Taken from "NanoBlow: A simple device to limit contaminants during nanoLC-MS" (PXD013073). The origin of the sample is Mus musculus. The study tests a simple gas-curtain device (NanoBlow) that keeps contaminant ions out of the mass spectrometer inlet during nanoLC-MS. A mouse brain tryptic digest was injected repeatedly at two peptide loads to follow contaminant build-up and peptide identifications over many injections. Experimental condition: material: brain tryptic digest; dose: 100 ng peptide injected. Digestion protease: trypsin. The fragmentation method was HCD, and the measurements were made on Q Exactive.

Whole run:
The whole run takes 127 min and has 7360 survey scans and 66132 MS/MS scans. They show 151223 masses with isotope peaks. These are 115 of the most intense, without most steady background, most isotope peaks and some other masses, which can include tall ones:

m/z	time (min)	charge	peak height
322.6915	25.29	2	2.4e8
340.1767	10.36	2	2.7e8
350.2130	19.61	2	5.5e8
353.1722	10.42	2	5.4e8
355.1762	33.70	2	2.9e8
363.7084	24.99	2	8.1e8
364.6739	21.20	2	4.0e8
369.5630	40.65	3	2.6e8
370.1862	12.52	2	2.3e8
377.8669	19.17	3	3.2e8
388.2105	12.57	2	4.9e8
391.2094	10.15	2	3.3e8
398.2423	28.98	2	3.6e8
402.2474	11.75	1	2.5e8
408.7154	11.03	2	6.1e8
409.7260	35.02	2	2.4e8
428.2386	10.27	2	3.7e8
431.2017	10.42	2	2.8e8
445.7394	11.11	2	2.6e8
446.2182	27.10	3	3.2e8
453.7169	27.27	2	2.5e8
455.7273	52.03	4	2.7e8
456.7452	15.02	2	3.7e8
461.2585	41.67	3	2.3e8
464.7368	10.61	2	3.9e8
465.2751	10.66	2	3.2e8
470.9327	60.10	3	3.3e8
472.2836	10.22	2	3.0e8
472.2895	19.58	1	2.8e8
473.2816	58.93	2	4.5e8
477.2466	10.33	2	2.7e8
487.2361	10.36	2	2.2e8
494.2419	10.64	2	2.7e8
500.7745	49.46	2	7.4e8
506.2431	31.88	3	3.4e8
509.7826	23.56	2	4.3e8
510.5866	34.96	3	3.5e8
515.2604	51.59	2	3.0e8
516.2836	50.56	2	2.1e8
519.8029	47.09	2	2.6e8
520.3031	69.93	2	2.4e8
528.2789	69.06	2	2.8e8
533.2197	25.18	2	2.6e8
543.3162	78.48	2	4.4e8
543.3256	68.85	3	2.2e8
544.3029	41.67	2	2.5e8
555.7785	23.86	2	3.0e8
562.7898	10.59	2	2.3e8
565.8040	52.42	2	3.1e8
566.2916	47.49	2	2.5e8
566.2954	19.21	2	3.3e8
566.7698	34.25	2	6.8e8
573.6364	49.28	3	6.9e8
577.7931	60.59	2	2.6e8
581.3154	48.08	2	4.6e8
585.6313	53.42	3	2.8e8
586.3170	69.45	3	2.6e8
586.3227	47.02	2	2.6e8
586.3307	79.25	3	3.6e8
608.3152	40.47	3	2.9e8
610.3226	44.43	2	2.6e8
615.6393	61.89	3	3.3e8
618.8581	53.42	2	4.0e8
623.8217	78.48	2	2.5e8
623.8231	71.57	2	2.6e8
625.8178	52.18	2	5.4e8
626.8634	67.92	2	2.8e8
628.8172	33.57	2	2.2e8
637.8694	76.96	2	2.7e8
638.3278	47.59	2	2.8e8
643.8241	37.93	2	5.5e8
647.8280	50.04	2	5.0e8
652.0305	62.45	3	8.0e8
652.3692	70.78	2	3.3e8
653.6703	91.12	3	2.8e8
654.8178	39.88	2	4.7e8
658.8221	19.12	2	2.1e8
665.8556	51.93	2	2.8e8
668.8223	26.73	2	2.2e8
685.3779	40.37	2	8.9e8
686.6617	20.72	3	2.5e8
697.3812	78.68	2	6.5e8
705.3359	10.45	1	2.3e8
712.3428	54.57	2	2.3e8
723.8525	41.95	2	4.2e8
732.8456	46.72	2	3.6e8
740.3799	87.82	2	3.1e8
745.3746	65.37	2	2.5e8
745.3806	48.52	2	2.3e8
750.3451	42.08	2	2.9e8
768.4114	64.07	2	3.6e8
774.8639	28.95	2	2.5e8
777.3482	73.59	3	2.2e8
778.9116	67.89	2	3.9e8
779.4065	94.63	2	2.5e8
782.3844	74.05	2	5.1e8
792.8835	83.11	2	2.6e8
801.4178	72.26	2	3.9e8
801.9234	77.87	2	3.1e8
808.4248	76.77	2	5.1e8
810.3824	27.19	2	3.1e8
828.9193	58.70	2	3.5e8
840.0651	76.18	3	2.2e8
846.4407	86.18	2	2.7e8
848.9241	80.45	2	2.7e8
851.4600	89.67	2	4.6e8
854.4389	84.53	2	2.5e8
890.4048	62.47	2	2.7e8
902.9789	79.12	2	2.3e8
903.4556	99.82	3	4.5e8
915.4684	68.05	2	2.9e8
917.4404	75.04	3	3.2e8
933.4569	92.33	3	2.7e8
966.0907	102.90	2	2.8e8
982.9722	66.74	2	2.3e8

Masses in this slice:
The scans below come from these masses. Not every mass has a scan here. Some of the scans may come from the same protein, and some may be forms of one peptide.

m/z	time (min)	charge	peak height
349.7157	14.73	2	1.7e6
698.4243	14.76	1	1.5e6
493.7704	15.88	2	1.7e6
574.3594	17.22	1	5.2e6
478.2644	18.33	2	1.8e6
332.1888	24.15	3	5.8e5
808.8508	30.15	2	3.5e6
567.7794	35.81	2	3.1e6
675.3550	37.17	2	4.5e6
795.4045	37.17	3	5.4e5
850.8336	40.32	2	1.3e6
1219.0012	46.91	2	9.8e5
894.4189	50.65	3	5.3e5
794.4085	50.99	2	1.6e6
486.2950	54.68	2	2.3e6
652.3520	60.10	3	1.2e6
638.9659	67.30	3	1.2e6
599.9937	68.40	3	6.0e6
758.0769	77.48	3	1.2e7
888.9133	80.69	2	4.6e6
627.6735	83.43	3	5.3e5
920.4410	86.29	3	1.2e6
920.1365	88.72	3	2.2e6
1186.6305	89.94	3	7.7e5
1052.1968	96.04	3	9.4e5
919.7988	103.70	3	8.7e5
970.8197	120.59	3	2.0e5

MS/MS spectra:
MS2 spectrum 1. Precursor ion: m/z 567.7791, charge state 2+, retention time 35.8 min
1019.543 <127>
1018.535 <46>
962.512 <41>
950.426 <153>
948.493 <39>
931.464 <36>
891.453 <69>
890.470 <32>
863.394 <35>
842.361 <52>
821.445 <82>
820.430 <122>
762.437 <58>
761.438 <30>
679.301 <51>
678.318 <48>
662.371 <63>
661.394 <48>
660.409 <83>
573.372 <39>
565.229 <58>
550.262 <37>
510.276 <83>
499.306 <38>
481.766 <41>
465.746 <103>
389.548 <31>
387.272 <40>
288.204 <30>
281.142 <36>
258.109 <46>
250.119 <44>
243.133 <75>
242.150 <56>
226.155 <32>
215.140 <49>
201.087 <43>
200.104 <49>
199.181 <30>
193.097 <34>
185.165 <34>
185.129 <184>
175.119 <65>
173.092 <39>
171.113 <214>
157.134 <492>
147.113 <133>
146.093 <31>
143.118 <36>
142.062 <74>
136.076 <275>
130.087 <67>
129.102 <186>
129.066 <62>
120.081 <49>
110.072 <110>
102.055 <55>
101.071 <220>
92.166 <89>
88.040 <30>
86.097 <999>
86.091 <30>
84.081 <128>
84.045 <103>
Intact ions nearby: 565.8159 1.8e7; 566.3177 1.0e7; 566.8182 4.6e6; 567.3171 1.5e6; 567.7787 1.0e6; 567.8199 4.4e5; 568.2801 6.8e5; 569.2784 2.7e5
Matched peaks: Q-NH3 immonium = 84.045, K-NH3 immonium = 84.081, L/I immonium = 86.097, D immonium = 88.040, Q immonium = 101.071, y(1)-H2O = 129.102, y(1)-NH3 = 130.087, y(1) = 147.113, a(2) = 157.134, b(2) = 185.129, y(5) = 565.229, y(6) = 678.318, y(8) = 863.394, y(9) = 950.426
Matches:
#1 AISGQLGDMDK - very strong
Source protein: Protein piccolo (Pclo, Q9QYX7)

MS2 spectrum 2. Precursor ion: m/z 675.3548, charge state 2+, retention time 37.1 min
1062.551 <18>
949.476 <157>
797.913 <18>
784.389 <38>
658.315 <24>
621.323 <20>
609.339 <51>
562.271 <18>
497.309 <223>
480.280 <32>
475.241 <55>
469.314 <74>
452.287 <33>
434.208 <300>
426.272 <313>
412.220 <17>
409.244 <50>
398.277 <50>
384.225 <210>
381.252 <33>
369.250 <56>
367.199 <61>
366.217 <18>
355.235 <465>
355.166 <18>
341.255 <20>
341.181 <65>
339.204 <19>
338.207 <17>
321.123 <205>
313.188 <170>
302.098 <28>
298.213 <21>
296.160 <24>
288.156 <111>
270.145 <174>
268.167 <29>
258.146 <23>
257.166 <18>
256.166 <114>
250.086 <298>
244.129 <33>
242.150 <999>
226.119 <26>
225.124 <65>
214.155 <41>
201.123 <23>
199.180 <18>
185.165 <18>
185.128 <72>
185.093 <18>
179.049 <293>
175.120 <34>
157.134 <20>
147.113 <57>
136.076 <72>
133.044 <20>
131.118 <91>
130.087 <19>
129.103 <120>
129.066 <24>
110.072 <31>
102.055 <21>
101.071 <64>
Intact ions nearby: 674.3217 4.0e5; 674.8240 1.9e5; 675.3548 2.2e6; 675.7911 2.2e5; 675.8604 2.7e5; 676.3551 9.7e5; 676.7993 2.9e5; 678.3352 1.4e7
Matched peaks: Q immonium = 101.071, E immonium = 102.055, H immonium = 110.072, y(1)-H2O = 129.103, y(1)-NH3 = 130.087, y(1) = 147.113, b(3)-H2O = 270.145, b(3) = 288.156, y(8)^2 = 475.241, b(5)-H2O = 480.280, y(5) = 609.339, y(8) = 949.476, y(9) = 1062.551
Matches:
#1 SSIIPQDPHEVK - strong
Source protein: DmX-like protein 2 (Dmxl2, Q8BPN8)

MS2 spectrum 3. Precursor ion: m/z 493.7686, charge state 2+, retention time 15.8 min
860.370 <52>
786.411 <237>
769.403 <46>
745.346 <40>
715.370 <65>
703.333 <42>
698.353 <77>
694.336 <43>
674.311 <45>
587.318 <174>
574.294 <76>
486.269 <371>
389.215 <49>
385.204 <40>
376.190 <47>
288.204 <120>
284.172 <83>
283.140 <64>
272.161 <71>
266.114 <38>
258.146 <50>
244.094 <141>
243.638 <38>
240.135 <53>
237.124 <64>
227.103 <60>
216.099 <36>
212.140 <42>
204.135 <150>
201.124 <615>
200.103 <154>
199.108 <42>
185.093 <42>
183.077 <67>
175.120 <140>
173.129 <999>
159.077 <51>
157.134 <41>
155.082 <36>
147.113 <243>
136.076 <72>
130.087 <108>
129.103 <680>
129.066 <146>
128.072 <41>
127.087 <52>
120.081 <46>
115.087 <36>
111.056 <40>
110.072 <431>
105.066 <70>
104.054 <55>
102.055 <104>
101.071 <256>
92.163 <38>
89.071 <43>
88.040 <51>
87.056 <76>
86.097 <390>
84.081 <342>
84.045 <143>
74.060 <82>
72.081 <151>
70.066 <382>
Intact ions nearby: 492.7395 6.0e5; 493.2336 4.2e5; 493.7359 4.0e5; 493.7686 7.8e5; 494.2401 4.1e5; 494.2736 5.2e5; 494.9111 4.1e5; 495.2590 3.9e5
Matched peaks: P immonium = 70.066, T immonium = 74.060, Q-NH3 immonium = 84.045, K-NH3 immonium = 84.081, L/I immonium = 86.097, Q immonium = 101.071, internal-PG-CO = 127.087, y(1)-H2O = 129.103, y(1)-NH3 = 130.087, y(1) = 147.113, internal-PG = 155.082, a(2) = 173.129, internal-TP = 199.108, internal-AQ = 200.103, b(2) = 201.124, y(2) = 204.135, y(5)^2 = 243.638, b(3) = 272.161, internal-PGQ = 283.140, y(4) = 389.215, y(5) = 486.269, y(6) = 587.318, y(7)-NH3 = 698.353, y(7) = 715.370, y(8) = 786.411
Matches:
#1 SLAQTPGQGK - very strong
Source protein: Protein piccolo (Pclo, Q9QYX7)

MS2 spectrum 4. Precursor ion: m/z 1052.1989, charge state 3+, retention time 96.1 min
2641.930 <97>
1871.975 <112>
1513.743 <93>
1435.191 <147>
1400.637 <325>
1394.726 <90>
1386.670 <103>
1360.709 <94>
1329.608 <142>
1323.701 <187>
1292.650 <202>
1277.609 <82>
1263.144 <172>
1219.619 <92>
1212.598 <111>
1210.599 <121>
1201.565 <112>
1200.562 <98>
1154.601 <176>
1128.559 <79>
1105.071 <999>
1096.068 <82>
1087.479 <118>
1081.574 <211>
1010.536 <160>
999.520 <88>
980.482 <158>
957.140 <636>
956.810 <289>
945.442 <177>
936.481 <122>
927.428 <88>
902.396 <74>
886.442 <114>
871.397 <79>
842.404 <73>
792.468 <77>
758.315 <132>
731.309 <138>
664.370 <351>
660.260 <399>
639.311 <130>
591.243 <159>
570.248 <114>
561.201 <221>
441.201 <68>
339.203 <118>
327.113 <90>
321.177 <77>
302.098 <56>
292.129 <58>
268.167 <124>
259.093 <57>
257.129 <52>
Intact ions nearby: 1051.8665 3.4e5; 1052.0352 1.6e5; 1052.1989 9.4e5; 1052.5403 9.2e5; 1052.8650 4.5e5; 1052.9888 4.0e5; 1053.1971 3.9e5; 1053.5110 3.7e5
Matched peaks: b(3)-H2O = 268.167, y(3) = 321.177, internal-PLQ = 339.203, internal-PSC(+57.02)SE = 561.201, y(6) = 664.370, y(7) = 792.468, b(9)-H2O = 927.428, b(9) = 945.442, y(26)^3 = 956.810, y(26)^3+i = 957.140, y(27)^3 = 980.482, y(9) = 1010.536, y(10) = 1081.574, y(20)-H2O^2 = 1096.068, y(20)^2 = 1105.071, y(21)^2 = 1154.601, y(11) = 1210.599, y(12) = 1323.701, y(13) = 1394.726
Matches:
#1 LTAPSC(+57.02)SEVPLQGYQQALEASMKPFVSSK isolated at M+1 - moderate
#2 LTAPSC(+57.02)SEVPLQGYQ(+0.98)QALEASMKPFVSSK - very weak
#3 LTAPSC(+57.02)SEVPLQGYQQ(+0.98)ALEASMKPFVSSK - very weak
Source protein: Enoyl-[acyl-carrier-protein] reductase, mitochondrial (Mecr, Q9DCS3)

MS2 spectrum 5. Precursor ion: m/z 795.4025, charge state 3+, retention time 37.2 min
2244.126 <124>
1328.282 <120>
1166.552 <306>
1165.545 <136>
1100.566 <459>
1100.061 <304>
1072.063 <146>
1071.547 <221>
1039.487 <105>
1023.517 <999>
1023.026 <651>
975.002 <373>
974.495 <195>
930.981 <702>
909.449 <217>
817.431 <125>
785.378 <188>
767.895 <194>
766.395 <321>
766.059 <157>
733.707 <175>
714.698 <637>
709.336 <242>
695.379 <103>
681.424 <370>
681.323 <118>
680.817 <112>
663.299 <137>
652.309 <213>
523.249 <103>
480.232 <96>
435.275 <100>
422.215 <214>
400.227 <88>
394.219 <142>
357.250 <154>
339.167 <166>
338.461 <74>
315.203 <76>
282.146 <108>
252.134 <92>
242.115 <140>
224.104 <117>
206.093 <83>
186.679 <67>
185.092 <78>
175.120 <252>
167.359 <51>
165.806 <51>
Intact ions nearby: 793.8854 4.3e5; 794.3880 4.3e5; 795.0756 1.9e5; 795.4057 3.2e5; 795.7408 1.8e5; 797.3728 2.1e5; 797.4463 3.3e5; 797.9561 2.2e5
Matched peaks: y(1) = 175.120, b(2) = 185.092, b(3)-H2O = 224.104, b(3) = 242.115, internal-PGP = 252.134, internal-PPS = 282.146, b(4) = 339.167, b(6) = 523.249, y(20)^3 = 714.698, y(21)^3 = 733.707, y(22)^3 = 766.059, y(22)^3+i = 766.395, y(17)^2 = 930.981, y(18)^2 = 974.495, y(18)^2+i = 975.002, y(19)^2 = 1023.026, y(20)^2 = 1071.547, y(21)^2 = 1100.061, y(21)^2+i = 1100.566
Matches:
#1 SPGPPSPMVAQGTQTPHRPSTPR isolated at M+1 - weak
#2 SPGPPSPMVAQGTQ(+0.98)TPHRPSTPR - very weak
#3 SPGPPSPMVAQ(+0.98)GTQTPHRPSTPR - very weak
Source protein: Protein bassoon (Bsn, O88737)

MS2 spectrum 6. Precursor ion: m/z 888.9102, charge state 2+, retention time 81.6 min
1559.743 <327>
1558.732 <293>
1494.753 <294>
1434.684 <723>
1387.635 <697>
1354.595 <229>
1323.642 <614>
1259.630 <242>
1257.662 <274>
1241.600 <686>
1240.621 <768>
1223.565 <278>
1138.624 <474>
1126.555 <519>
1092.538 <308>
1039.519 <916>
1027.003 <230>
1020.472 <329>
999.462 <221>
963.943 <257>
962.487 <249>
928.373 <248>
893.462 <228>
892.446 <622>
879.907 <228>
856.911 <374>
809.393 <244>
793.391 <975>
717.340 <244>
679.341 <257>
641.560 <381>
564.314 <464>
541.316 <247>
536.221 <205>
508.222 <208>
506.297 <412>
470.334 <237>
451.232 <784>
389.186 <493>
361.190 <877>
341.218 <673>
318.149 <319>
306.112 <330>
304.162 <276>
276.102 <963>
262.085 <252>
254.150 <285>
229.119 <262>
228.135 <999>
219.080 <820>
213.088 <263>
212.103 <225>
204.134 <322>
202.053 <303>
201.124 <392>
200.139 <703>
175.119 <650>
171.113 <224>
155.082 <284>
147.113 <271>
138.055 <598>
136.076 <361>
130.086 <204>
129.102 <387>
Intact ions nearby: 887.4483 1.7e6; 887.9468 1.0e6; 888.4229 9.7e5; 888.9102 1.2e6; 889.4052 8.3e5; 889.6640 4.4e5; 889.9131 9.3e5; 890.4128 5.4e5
Matched peaks: b(2)-CH4SO = 155.082, y(1) = 175.119, b(2) = 219.080, y(2) = 304.162, b(3) = 306.112, y(3) = 451.232, y(4) = 564.314, y(5) = 679.341, p-H2O^2 = 879.907
Matches:
#1 AM(+15.99)SIMNSFVTDIFER - moderate
Source protein: Histone H2B type 1-A (H2bc1, P70696), if the peptide is right

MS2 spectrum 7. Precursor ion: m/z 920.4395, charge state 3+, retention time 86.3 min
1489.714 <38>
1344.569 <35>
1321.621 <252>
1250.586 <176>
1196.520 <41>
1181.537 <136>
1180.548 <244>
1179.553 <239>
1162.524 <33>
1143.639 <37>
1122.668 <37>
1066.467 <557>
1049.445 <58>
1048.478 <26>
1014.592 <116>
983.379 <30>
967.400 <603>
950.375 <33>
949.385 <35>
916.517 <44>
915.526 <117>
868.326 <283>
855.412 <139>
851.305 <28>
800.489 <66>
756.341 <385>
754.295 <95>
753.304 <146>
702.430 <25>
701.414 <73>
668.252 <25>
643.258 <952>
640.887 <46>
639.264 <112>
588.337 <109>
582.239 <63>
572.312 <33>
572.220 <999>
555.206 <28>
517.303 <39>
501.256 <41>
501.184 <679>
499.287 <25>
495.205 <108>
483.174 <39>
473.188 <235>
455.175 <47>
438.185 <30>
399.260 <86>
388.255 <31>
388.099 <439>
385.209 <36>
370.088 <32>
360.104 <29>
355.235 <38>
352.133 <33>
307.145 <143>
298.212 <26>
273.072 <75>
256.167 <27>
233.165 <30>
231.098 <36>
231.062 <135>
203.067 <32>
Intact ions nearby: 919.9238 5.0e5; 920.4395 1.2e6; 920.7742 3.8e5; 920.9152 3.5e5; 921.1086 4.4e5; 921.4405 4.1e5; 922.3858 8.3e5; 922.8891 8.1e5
Matched peaks: b(3) = 298.212, y(3) = 388.255, b(4) = 399.260, y(4)-H2O = 499.287, y(4) = 517.303, y(10)^2 = 572.312, y(5) = 588.337, y(6) = 701.414, y(7) = 800.489, y(8) = 915.526, y(9) = 1014.592, y(10) = 1143.639
Matches:
#1 ALLTPQDEEC(+57.02)ADGDTEVDVIAEQLK - strong
Source protein: DmX-like protein 2 (Dmxl2, Q8BPN8)

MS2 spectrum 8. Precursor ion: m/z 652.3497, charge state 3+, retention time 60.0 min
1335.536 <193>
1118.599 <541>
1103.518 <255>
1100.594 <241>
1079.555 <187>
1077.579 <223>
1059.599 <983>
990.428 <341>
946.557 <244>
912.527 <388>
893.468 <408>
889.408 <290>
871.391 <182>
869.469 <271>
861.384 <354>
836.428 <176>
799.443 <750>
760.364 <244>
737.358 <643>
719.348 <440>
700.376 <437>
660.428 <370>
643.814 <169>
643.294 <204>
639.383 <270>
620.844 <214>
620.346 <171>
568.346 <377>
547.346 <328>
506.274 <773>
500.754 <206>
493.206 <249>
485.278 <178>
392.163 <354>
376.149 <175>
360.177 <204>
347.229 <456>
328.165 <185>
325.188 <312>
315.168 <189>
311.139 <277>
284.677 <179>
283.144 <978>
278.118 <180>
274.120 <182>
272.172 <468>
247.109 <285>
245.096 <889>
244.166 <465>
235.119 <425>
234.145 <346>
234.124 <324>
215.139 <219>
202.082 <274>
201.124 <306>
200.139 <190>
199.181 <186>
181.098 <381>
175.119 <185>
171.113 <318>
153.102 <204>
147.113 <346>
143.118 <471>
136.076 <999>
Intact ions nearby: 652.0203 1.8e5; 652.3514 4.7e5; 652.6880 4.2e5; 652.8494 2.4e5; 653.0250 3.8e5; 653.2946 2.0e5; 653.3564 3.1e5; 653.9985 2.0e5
Matched peaks: y(1) = 147.113, y(2) = 234.145, b(2) = 235.119, y(3) = 347.229, b(8)-H2O^2 = 360.177, b(5) = 506.274, y(5) = 547.346, y(6) = 660.428, b(8)-H2O = 719.348, b(8) = 737.358, b(9) = 836.428, y(9) = 946.557, y(11)-H2O = 1100.594, y(11) = 1118.599
Matches:
#1 HPSLASSGVN(+0.98)GGTQLSILSK isolated at M+1 - strong
Source protein: Pituitary adenylate cyclase-activating polypeptide type I receptor (Adcyap1r1, P70205)

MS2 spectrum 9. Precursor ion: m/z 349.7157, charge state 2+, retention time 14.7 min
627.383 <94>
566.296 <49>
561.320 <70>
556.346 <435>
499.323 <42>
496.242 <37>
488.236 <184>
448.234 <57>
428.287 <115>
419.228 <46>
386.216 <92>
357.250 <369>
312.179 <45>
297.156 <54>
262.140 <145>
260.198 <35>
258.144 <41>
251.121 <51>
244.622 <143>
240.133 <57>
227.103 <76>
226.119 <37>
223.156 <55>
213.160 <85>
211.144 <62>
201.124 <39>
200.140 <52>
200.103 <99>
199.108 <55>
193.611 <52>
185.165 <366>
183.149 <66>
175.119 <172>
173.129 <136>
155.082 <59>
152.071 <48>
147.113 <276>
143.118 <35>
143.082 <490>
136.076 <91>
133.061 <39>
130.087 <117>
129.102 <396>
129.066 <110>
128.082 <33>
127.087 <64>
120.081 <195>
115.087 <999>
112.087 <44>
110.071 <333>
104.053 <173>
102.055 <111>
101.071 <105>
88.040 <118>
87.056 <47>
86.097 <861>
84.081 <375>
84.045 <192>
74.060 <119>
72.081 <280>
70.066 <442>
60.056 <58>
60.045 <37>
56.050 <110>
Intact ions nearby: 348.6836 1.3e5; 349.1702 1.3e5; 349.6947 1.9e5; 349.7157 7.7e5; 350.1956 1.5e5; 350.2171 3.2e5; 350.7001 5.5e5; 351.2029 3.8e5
Matched peaks: P immonium = 70.066, K-NH3 immonium = 84.081, L/I immonium = 86.097, internal-AG-CO = 101.071, a(2) = 115.087, internal-AG = 129.066, y(1)-H2O = 129.102, y(1)-NH3 = 130.087, b(2) = 143.082, y(1) = 147.113, internal-PL-CO = 183.149, b(3) = 200.103, internal-PL = 211.144, internal-AAP = 240.133, y(2) = 260.198, internal-GAAP = 297.156, y(3) = 357.250, y(4) = 428.287, y(5) = 499.323, y(6) = 556.346, y(7) = 627.383
Matches:
#1 AAGAAPLK - very strong
Source protein: Protein bassoon (Bsn, O88737)

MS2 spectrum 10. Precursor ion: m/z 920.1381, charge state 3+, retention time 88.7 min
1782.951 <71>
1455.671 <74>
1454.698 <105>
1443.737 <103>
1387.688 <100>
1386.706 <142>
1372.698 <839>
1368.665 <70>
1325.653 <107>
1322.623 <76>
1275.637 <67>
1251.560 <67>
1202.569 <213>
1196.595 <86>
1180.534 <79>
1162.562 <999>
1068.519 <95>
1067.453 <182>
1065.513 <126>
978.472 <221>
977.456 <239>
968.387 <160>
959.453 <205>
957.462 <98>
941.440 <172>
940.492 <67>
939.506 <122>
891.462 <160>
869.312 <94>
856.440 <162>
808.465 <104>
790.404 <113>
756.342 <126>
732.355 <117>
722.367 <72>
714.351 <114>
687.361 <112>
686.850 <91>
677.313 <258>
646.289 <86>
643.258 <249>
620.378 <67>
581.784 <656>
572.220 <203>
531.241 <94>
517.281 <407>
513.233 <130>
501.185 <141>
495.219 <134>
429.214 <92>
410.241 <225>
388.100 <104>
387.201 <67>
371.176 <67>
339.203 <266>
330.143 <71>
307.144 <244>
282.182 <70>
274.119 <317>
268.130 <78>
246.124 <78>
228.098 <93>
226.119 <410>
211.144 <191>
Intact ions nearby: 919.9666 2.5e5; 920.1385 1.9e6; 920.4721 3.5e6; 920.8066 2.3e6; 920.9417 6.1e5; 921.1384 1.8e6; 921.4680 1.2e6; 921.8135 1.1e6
Matched peaks: internal-PL = 211.144, internal-PQ = 226.119, b(3)-H2O = 228.098, internal-IAP = 282.182, y(2) = 307.144, internal-PQI = 339.203, internal-LC(+57.02)P = 371.176, internal-PQIA = 410.241, b(6)-H2O = 513.233, y(4) = 517.281, b(6) = 531.241, y(10)^2 = 581.784, internal-PQIAPL = 620.378, internal-PSSTLC(+57.02) = 646.289, y(5) = 677.313, y(12)^2 = 686.850, y(13)^2 = 722.367, y(6) = 790.404, y(16)^2 = 891.462, b(10)-H2O = 959.453, b(10) = 977.456, y(8) = 978.472, y(9) = 1065.513, y(10) = 1162.562, b(12) = 1202.569, y(11) = 1275.637, b(14)-H2O = 1368.665, y(12) = 1372.698, b(14) = 1386.706, y(13) = 1443.737
Matches:
#1 GSTPTSPYSVPQIAPLPSSTLC(+57.02)PIC(+57.02)K - very strong
Source protein: Protein bassoon (Bsn, O88737)

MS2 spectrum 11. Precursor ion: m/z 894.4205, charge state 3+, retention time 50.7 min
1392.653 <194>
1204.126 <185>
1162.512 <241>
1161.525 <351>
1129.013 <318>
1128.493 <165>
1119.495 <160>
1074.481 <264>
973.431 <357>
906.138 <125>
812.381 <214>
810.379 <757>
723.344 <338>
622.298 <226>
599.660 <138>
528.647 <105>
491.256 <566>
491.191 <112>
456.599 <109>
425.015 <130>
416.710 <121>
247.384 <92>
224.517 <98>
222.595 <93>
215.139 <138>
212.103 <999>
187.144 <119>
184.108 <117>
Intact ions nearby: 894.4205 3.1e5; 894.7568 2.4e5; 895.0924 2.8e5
Matched peaks: internal-PN-CO = 184.108, a(2) = 187.144, internal-PN = 212.103, b(2) = 215.139, y(5) = 491.256, y(6) = 622.298, y(7) = 723.344, y(8) = 810.379, y(9) = 973.431, y(10) = 1074.481, y(22)-H2O^2 = 1119.495, y(22)^2 = 1128.493, y(11) = 1161.525, b(14) = 1392.653
Matches:
#1 TLPNPPPEEASTGTQSTYSTMGTASR - strong
Source protein: Protein piccolo (Pclo, Q9QYX7)

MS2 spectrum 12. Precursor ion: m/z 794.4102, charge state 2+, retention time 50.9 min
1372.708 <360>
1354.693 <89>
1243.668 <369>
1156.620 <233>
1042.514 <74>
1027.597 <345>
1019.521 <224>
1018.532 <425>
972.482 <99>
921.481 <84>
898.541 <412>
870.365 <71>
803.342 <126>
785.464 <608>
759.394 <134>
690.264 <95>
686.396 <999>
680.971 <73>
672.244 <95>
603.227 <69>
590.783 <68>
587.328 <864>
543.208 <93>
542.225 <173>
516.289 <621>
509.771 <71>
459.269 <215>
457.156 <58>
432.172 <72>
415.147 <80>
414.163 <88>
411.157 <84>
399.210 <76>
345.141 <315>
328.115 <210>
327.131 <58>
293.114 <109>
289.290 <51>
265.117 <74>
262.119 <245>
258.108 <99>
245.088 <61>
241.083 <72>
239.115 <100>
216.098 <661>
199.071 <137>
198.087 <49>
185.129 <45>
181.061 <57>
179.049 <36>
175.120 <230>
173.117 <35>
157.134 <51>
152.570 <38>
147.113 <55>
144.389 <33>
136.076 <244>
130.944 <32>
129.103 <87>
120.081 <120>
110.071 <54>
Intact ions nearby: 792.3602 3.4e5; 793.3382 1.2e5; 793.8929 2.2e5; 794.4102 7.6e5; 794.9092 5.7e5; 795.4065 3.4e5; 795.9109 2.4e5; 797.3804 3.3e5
Matched peaks: y(1) = 175.120, b(2)-H2O = 198.087, b(2)-NH3 = 199.071, b(2) = 216.098, internal-QE = 258.108, b(3)-H2O = 327.131, b(3)-NH3 = 328.115, b(3) = 345.141, b(4)-H2O = 414.163, b(4)-NH3 = 415.147, b(4) = 432.172, y(5) = 459.269, y(6) = 516.289, b(5)-H2O = 543.208, y(7) = 587.328, b(6)-H2O = 672.244, y(8) = 686.396, b(6) = 690.264, y(9) = 785.464, b(7) = 803.342, y(10) = 898.541, y(11) = 1027.597, y(13) = 1243.668, y(14)-H2O = 1354.693, y(14) = 1372.708
Matches:
#1 SQESEELVVAGGGGLR - very strong
Source protein: Protein piccolo (Pclo, Q9QYX7)

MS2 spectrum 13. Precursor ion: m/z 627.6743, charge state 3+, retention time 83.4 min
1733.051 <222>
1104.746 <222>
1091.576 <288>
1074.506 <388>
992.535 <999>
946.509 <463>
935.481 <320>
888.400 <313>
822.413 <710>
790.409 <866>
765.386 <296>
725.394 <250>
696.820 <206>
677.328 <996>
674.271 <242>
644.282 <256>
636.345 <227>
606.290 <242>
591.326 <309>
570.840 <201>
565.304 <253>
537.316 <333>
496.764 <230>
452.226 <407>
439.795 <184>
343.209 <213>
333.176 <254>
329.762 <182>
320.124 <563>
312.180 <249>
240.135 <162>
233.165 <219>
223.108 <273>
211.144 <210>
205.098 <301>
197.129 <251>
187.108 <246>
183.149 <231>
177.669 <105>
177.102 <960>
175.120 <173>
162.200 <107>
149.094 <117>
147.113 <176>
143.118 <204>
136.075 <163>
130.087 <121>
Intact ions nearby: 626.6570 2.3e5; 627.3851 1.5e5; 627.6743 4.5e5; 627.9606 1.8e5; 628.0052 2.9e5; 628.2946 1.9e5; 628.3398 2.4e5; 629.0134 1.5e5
Matched peaks: y(1)-NH3 = 130.087, y(1) = 147.113, b(2) = 187.108, y(3) = 333.176, b(4) = 452.226, b(10)^2 = 496.764, a(5) = 537.316, b(5) = 565.304, y(5) = 606.290, b(6) = 636.345, y(6) = 677.328, b(7) = 765.386, y(7) = 790.409, b(8) = 822.413, b(9) = 935.481, y(9) = 946.509, b(10) = 992.535, b(11) = 1091.576
Matches:
#1 VSH(+57.02)ALAEGLGVIAC(+57.02)IGEK - weak
#2 (+57.02)-VSHALAEGLGVIAC(+57.02)IGEK - very weak
Source protein: Triosephosphate isomerase (Tpi1, P17751), if the peptide is right

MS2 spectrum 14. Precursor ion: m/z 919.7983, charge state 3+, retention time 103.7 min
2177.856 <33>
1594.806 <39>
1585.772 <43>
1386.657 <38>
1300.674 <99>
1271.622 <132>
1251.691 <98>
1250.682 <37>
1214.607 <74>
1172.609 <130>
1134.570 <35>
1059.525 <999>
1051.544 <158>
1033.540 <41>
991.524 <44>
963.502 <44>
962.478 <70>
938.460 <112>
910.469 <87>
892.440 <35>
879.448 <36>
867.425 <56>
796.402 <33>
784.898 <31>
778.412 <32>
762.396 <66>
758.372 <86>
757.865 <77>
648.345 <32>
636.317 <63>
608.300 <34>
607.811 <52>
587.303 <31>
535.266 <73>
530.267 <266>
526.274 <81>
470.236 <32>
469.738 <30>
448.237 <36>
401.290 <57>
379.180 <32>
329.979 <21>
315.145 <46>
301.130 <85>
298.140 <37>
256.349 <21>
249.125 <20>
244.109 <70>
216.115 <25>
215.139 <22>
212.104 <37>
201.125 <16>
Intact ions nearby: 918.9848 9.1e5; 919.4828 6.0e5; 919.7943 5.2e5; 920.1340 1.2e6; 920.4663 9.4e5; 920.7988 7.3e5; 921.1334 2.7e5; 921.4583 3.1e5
Matched peaks: internal-IS = 201.125, internal-GW-CO = 216.115, internal-GW = 244.109, internal-PAE = 298.140, internal-GWG = 301.130, internal-WGA = 315.145, y(3) = 448.237, y(9)^2 = 530.267, y(4) = 535.266, y(5) = 648.345, y(6) = 762.396, b(10) = 867.425, y(16)^2 = 910.469, b(11) = 938.460, y(8) = 962.478, b(12)-H2O = 1033.540, b(12) = 1051.544, y(9) = 1059.525, y(10) = 1172.609, b(13) = 1214.607, b(14) = 1271.622, y(12) = 1300.674, b(17) = 1585.772
Matches:
#1 APSAGTDGPLALYGWGALPAENISLC(+57.02)R - very strong
Source protein: Protein bassoon (Bsn, O88737)

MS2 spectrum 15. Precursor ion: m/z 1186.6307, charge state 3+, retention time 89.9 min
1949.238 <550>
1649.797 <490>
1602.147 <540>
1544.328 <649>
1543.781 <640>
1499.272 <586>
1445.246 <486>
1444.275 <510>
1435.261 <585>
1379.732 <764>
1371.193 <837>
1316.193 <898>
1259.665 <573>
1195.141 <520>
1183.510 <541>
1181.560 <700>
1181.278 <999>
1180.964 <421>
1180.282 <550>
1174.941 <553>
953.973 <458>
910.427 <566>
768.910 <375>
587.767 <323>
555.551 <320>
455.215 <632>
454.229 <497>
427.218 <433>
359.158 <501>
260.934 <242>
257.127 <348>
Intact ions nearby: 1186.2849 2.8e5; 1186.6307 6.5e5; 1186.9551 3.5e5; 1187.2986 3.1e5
Matched peaks: none
Matches: unassigned

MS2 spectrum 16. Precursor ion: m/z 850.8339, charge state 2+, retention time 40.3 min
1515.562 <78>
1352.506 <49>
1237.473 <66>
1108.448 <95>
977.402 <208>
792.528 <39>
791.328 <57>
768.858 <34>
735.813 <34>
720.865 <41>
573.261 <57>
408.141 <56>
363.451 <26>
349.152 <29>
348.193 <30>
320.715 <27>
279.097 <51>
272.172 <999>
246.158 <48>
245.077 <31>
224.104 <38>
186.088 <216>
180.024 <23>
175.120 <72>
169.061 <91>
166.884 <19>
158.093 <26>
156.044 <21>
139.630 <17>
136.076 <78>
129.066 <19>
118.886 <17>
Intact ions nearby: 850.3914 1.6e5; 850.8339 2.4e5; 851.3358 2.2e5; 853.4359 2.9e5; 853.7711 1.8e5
Matched peaks: Y immonium = 136.076, a(2) = 158.093, b(2)-NH3 = 169.061, y(1) = 175.120, b(2) = 186.088, internal-DE = 245.077, y(2) = 272.172, internal-YD = 279.097, b(3) = 349.152, internal-YDE = 408.141, y(5) = 573.261, y(7) = 791.328, y(9) = 977.402, y(10) = 1108.448, y(11) = 1237.473, y(12) = 1352.506, y(13) = 1515.562
Matches:
#1 GQYDEMGESMADDPR - very strong
Source protein: Protein piccolo (Pclo, Q9QYX7)

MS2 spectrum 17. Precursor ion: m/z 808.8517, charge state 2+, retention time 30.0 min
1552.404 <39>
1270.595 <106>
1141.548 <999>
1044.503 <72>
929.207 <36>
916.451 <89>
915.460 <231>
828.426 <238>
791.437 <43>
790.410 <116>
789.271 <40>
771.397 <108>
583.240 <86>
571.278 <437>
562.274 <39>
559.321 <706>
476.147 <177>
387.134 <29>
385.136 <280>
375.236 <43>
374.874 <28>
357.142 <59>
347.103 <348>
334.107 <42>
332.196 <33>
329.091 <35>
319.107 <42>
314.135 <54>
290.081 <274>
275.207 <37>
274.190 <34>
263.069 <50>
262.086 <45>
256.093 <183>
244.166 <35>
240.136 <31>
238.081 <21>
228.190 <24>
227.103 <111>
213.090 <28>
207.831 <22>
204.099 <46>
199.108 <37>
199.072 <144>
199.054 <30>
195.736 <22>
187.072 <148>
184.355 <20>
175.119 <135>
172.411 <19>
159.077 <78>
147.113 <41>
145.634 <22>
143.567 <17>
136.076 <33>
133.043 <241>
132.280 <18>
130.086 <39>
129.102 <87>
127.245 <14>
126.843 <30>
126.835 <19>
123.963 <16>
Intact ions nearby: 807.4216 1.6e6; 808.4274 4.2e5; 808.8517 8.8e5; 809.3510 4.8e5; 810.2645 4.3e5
Matched peaks: C(cam) immonium = 133.043, a(2) = 159.077, y(1) = 175.119, b(2) = 187.072, internal-EP-CO = 199.108, internal-PD = 213.090, internal-EP = 227.103, internal-C(+57.02)E-CO = 262.086, y(2) = 274.190, internal-C(+57.02)E = 290.081, internal-PES = 314.135, a(3) = 319.107, b(3)-H2O = 329.091, b(3) = 347.103, internal-SGPD = 357.142, y(3) = 375.236, internal-C(+57.02)EP = 387.134, b(4) = 476.147, y(5) = 559.321, y(11)-H2O^2 = 562.274, y(11)^2 = 571.278, internal-PESGPD = 583.240, y(7) = 771.397, b(7) = 789.271, y(8) = 828.426, y(9) = 915.460, y(10) = 1044.503, y(11) = 1141.548, y(12) = 1270.595
Matches:
#1 DAC(+57.02)EPESGPDPSTVR - very strong
Source protein: Protein bassoon (Bsn, O88737)

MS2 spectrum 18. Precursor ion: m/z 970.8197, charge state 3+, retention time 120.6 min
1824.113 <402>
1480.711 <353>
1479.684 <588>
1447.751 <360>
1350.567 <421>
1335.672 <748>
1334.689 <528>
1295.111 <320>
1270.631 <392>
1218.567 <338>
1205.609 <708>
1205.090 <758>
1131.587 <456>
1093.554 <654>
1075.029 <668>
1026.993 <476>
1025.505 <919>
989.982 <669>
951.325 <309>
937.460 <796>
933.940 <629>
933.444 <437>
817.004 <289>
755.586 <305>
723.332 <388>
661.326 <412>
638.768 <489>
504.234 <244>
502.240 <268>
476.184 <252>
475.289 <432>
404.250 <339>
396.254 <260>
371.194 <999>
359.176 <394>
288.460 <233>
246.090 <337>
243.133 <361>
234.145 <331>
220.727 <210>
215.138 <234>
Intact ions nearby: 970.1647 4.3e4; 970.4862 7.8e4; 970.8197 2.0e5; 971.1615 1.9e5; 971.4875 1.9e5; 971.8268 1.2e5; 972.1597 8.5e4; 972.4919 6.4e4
Matched peaks: a(2) = 215.138, b(2) = 243.133, b(3) = 371.194, b(4) = 502.240, y(5) = 661.326, y(17)^2 = 933.444, y(17)^2+i = 933.940, y(18)^2 = 989.982, y(19)^2 = 1025.505, y(20)^2 = 1075.029, y(21)^2 = 1131.587, y(22)^2 = 1205.090, y(23)^2 = 1270.631, y(13) = 1479.684
Matches:
#1 LEQMFLVALADTVATTSTELDENRDK - strong
Source protein: DmX-like protein 2 (Dmxl2, Q8BPN8)

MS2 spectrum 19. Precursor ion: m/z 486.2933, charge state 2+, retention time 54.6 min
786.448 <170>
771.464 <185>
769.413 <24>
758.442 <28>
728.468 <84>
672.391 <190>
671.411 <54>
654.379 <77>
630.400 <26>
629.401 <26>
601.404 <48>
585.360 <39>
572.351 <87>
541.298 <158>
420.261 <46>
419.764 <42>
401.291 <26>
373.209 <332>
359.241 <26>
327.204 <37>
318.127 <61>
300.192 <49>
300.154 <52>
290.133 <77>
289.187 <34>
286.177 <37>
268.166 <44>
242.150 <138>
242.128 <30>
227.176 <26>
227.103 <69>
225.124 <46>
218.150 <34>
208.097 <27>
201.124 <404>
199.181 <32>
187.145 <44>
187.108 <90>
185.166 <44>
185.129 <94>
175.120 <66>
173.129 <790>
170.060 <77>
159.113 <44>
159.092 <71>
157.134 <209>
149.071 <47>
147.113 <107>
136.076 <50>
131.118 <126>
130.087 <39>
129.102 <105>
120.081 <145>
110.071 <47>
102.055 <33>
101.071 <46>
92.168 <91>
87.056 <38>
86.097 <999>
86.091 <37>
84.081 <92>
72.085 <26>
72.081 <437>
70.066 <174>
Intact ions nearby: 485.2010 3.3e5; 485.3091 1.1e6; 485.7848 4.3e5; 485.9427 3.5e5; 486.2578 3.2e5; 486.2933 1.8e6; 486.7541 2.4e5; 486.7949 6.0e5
Matched peaks: P immonium = 70.066, V immonium = 72.081, K-NH3 immonium = 84.081, L/I immonium = 86.097, E immonium = 102.055, y(1)-H2O = 129.102, y(1)-NH3 = 130.087, y(1) = 147.113, internal-VS-CO = 159.113, a(2) = 173.129, internal-VS = 187.108, b(2) = 201.124, internal-PE = 227.103, internal-VSV-H2O = 268.166, internal-VSV = 286.177, b(3) = 300.192, y(3) = 373.209, y(5) = 585.360, y(6)-H2O = 654.379, y(6) = 672.391, y(7) = 771.464
Matches:
#1 SLVSVLPEK - very strong
Source protein: Protein piccolo (Pclo, Q9QYX7)

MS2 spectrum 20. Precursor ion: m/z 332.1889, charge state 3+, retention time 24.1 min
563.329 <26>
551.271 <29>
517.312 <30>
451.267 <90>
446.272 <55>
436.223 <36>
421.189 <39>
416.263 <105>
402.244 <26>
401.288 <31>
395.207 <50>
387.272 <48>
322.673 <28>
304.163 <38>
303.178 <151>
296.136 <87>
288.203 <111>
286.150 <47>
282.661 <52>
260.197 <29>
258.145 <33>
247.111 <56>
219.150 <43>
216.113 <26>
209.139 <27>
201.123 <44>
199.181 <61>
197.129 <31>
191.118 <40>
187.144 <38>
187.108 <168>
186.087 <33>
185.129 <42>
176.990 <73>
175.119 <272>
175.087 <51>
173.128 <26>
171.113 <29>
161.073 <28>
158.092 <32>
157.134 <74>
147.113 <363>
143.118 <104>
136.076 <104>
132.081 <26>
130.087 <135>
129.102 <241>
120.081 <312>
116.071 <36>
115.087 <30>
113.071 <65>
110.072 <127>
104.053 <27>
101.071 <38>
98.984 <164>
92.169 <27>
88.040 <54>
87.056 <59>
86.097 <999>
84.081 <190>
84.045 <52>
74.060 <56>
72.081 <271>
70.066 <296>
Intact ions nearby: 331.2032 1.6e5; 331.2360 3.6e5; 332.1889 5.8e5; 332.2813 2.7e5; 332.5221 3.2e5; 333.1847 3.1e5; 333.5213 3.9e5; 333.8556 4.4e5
Matched peaks: P immonium = 70.066, V immonium = 72.081, Q-NH3 immonium = 84.045, L/I immonium = 86.097, Q immonium = 101.071, H immonium = 110.072, y(1)-NH3 = 158.092, y(1) = 175.119, y(2)-NH3 = 286.150, b(3) = 296.136, y(2) = 303.178, b(4) = 395.207, y(3) = 416.263
Matches:
#1 SAHVPSLQR - very strong
Source protein: Acetyl-coenzyme A synthetase, cytoplasmic (Acss2, Q9QXG4)

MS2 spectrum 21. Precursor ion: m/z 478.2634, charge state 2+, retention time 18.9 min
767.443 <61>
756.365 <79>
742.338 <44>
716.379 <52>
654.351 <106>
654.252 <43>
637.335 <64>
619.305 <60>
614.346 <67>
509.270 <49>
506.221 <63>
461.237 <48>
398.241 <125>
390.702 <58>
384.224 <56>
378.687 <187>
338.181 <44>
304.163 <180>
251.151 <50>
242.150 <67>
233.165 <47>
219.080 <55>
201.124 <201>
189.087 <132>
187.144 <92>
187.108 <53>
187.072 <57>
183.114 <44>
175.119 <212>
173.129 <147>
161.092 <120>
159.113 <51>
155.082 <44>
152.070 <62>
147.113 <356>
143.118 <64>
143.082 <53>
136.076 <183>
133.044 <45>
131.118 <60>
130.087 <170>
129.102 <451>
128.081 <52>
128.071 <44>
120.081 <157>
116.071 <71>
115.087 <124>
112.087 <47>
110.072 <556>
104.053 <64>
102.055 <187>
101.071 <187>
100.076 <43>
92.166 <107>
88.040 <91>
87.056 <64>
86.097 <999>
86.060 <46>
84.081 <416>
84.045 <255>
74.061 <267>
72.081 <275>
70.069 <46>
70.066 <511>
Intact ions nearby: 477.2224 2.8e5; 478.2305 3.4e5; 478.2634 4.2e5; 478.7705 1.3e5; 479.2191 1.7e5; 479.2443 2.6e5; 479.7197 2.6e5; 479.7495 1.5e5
Matched peaks: P immonium = 70.066, a(1) = 74.061, Q-NH3 immonium = 84.045, K-NH3 immonium = 84.081, L/I immonium = 86.097, Q immonium = 101.071, y(1)-H2O = 129.102, y(1)-NH3 = 130.087, y(1) = 147.113, a(2) = 161.092, b(2) = 189.087, y(7)^2 = 384.224, y(4) = 398.241, y(5)-NH3 = 509.270, b(6)-H2O = 637.335, y(6) = 654.351, y(7) = 767.443
Matches:
#1 TSLQQPGPK - very strong
Source protein: Protein piccolo (Pclo, Q9QYX7)

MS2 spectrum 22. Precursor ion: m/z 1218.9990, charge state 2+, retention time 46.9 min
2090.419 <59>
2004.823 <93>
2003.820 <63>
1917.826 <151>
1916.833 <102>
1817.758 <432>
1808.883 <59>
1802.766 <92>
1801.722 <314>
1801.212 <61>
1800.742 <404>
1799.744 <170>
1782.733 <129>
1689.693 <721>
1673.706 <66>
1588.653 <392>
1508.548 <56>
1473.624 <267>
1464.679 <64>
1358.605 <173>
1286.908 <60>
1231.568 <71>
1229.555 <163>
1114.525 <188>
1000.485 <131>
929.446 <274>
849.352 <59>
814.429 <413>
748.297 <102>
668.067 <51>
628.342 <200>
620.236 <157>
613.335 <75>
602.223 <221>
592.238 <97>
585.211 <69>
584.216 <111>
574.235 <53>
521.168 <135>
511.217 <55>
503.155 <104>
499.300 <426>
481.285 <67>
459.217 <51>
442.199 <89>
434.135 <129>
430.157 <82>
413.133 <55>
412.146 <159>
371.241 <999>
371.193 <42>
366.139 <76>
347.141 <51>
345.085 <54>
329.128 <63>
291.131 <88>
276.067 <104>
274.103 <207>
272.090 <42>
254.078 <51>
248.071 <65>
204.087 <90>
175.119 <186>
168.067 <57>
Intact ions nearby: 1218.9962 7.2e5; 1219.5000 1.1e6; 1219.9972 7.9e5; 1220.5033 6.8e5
Matched peaks: y(1) = 175.119, internal-C(+57.02)S = 248.071, b(3) = 274.103, internal-DC(+57.02) = 276.067, internal-C(+57.02)SV-H2O = 329.128, internal-C(+57.02)SV = 347.141, y(3) = 371.241, internal-EDNA = 430.157, b(4) = 434.135, y(4) = 499.300, b(5)-H2O = 503.155, b(5) = 521.168, a(6) = 592.238, b(6)-H2O = 602.223, b(6) = 620.236, y(5) = 628.342, b(7) = 748.297, y(6) = 814.429, b(8) = 849.352, y(7) = 929.446, y(8) = 1000.485, y(9) = 1114.525, y(10) = 1229.555, y(11) = 1358.605, y(12) = 1473.624, b(14) = 1508.548, y(13) = 1588.653, y(14) = 1689.693, y(15)-H2O = 1799.744, y(15)-NH3 = 1800.742, y(15) = 1817.758, y(16) = 1916.833, y(16)+i = 1917.826
Matches:
#1 SADC(+57.02)SVQTDDEDNADWEQPVR - very strong
Source protein: Protein bassoon (Bsn, O88737)

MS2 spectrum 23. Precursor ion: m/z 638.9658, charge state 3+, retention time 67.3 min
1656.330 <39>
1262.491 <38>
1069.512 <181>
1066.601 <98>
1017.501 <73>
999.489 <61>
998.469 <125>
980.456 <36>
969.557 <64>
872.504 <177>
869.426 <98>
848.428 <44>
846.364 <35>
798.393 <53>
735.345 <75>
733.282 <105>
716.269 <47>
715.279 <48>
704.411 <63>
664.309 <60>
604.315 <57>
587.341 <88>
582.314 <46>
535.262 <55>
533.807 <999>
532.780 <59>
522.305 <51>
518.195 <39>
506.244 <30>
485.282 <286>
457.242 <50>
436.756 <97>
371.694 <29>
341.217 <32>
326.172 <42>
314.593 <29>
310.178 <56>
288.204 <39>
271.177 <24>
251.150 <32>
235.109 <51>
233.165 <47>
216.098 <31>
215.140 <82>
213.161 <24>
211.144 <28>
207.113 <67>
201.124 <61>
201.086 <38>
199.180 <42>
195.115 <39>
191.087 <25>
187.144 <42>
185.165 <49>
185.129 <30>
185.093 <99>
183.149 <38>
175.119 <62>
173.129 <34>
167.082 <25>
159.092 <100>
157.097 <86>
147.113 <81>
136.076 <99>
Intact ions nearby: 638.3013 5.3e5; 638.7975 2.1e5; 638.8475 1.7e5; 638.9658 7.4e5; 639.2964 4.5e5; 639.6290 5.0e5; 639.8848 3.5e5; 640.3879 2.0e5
Matched peaks: Y immonium = 136.076, y(1) = 147.113, a(2) = 157.097, b(2)-H2O = 167.082, b(2) = 185.093, y(2) = 310.178, y(3) = 457.242, b(5) = 518.195, y(9)^2 = 535.262, y(4) = 604.315, b(7)-H2O = 715.279, b(7)-NH3 = 716.269, b(7) = 733.282, y(6) = 798.393, b(8) = 846.364, y(7) = 869.426, y(8)-H2O = 980.456, y(8) = 998.469, y(9) = 1069.512
Matches:
#1 PSMSDTNLAEAGHFFYK - very strong
Source protein: Protein piccolo (Pclo, Q9QYX7)

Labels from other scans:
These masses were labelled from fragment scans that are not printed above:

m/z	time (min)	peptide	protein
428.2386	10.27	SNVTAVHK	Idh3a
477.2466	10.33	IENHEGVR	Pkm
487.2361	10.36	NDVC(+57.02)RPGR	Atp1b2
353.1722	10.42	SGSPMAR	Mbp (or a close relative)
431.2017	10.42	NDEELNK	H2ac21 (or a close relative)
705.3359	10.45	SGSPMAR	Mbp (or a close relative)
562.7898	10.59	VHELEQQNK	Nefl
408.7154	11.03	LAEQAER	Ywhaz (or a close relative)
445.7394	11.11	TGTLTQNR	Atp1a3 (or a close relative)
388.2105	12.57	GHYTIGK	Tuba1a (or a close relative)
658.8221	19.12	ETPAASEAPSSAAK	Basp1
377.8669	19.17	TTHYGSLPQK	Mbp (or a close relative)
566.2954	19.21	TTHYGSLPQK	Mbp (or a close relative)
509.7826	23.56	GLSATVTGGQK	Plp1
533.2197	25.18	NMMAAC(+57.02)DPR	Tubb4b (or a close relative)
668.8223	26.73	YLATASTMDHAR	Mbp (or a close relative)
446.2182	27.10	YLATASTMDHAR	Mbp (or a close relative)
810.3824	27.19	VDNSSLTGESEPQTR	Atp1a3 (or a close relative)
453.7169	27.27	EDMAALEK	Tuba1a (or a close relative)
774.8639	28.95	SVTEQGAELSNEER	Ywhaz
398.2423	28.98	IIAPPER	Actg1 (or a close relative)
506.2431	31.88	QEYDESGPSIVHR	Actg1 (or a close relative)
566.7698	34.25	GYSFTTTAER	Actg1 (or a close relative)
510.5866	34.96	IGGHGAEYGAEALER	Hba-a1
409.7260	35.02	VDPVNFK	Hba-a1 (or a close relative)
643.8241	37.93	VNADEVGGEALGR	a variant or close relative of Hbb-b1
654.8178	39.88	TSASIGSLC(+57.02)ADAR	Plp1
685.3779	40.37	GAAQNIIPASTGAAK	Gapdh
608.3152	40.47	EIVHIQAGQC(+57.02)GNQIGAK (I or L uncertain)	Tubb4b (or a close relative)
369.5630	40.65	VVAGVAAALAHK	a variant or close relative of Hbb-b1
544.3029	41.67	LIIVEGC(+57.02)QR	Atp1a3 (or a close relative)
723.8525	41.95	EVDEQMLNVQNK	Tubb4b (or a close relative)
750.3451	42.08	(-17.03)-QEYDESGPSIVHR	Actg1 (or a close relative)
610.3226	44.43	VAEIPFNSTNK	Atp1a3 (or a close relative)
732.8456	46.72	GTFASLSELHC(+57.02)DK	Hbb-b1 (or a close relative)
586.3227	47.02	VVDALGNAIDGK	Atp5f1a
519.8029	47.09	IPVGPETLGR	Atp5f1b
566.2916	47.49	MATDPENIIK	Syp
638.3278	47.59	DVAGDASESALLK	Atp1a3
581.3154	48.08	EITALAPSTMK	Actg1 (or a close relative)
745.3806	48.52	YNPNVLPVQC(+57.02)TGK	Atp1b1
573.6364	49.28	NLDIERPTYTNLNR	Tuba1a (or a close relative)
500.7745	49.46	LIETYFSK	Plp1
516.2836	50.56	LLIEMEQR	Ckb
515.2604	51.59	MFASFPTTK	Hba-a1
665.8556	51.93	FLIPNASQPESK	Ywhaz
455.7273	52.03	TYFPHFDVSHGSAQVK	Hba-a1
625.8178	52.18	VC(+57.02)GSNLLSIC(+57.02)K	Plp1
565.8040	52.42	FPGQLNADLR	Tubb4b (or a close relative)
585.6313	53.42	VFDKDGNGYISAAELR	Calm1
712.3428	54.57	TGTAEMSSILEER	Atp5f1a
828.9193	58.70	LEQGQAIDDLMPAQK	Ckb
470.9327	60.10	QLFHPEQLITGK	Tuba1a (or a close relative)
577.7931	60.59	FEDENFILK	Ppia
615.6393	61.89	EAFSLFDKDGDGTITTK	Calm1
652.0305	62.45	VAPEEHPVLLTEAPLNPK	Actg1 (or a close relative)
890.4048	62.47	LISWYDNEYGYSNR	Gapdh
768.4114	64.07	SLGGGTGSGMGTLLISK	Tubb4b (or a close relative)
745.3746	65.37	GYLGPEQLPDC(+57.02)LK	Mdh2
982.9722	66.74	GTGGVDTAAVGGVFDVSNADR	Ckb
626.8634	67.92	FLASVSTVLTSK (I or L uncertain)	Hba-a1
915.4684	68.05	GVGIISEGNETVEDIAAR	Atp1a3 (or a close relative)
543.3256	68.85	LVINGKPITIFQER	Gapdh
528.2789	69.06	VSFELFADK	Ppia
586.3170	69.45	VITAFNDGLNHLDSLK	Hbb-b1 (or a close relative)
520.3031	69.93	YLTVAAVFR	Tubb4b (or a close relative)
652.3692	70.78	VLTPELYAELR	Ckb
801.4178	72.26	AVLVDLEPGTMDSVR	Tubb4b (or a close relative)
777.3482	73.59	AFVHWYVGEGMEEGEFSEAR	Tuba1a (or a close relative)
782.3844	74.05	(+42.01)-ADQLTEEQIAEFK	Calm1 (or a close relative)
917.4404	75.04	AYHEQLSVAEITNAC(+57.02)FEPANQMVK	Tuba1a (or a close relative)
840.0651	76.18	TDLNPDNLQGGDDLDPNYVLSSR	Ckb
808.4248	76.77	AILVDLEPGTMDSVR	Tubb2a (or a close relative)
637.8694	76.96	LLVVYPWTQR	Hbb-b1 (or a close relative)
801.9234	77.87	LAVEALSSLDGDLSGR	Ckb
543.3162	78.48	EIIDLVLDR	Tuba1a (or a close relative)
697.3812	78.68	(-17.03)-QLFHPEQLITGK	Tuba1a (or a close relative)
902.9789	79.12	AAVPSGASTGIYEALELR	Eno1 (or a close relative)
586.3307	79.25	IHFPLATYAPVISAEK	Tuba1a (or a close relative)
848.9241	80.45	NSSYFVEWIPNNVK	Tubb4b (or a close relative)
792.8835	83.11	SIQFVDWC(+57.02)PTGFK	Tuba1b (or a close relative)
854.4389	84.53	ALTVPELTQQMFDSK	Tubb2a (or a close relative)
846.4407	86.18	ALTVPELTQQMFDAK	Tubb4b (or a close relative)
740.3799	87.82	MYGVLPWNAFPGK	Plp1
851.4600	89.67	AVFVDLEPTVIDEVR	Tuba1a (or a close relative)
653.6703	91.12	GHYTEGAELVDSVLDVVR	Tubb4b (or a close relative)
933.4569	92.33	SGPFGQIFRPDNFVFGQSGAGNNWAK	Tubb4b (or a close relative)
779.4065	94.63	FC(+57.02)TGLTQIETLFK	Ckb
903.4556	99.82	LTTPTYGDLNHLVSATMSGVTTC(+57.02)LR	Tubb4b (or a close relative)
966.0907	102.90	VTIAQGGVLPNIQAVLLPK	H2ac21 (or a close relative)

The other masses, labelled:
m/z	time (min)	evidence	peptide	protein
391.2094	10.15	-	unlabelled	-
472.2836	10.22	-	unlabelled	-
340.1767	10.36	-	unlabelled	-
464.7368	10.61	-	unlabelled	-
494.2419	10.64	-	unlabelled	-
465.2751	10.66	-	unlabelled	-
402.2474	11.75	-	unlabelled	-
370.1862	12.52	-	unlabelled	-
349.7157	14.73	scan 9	AAGAAPLK	Bsn
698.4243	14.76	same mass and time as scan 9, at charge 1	AAGAAPLK	Bsn
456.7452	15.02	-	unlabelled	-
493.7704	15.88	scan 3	SLAQTPGQGK	Pclo
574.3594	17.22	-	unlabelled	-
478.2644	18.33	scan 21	TSLQQPGPK	Pclo
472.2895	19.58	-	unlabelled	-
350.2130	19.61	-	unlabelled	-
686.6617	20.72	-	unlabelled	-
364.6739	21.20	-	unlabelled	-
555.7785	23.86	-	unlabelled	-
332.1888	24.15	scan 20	SAHVPSLQR	Acss2
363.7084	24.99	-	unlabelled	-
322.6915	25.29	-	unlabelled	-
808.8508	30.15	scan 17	DAC(+57.02)EPESGPDPSTVR	Bsn
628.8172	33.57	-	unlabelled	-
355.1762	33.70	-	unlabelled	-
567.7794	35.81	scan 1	AISGQLGDMDK	Pclo
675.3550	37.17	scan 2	SSIIPQDPHEVK	Dmxl2
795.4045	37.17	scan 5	SPGPPSPMVAQGTQTPHRPSTPR isolated at M+1 (modification uncertain)	Bsn
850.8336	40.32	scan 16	GQYDEMGESMADDPR	Pclo
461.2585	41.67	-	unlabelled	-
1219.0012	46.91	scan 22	SADC(+57.02)SVQTDDEDNADWEQPVR	Bsn
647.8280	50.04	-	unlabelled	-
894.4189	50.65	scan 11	TLPNPPPEEASTGTQSTYSTMGTASR	Pclo
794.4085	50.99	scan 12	SQESEELVVAGGGGLR	Pclo
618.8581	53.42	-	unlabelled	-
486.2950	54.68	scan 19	SLVSVLPEK	Pclo
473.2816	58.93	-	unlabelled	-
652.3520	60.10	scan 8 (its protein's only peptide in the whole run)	HPSLASSGVN(+0.98)GGTQLSILSK isolated at M+1	Adcyap1r1 (rests on one peptide)
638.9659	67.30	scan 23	PSMSDTNLAEAGHFFYK	Pclo
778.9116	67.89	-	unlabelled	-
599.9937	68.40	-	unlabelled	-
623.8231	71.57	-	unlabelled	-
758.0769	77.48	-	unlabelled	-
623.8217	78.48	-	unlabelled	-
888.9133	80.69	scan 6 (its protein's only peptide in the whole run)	AM(+15.99)SIMNSFVTDIFER (uncertain)	H2bc1, if the peptide is right (rests on one peptide)
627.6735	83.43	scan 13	VSH(+57.02)ALAEGLGVIAC(+57.02)IGEK (uncertain)	Tpi1, if the peptide is right
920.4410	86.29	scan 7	ALLTPQDEEC(+57.02)ADGDTEVDVIAEQLK	Dmxl2
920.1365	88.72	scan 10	GSTPTSPYSVPQIAPLPSSTLC(+57.02)PIC(+57.02)K	Bsn
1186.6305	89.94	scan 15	unlabelled	-
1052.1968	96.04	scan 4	LTAPSC(+57.02)SEVPLQGYQQALEASMKPFVSSK isolated at M+1 (modification uncertain)	Mecr
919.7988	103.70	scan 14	APSAGTDGPLALYGWGALPAENISLC(+57.02)R	Bsn
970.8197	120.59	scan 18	LEQMFLVALADTVATTSTELDENRDK	Dmxl2

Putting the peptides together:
- Scans 1, 3, 11, 12, 16, 19, 21 and 23: 8 peptides of Protein piccolo (Pclo, Q9QYX7). These scans cover residues 319-337, 1052-1062, 1138-1146, 1585-1600, 2921-2937, 3350-3364 and 3651-3676 of its 5068 residues.
- Scans 2, 7 and 18: 3 peptides of DmX-like protein 2 (Dmxl2, Q8BPN8). These scans cover residues 205-216, 1528-1553 and 2014-2038 of its 3032 residues.
- Scans 5, 9, 10, 14, 17 and 22: 6 peptides of Protein bassoon (Bsn, O88737). These scans cover residues 146-171, 546-553, 1525-1547, 1621-1647, 2572-2586 and 2615-2635 of its 3942 residues.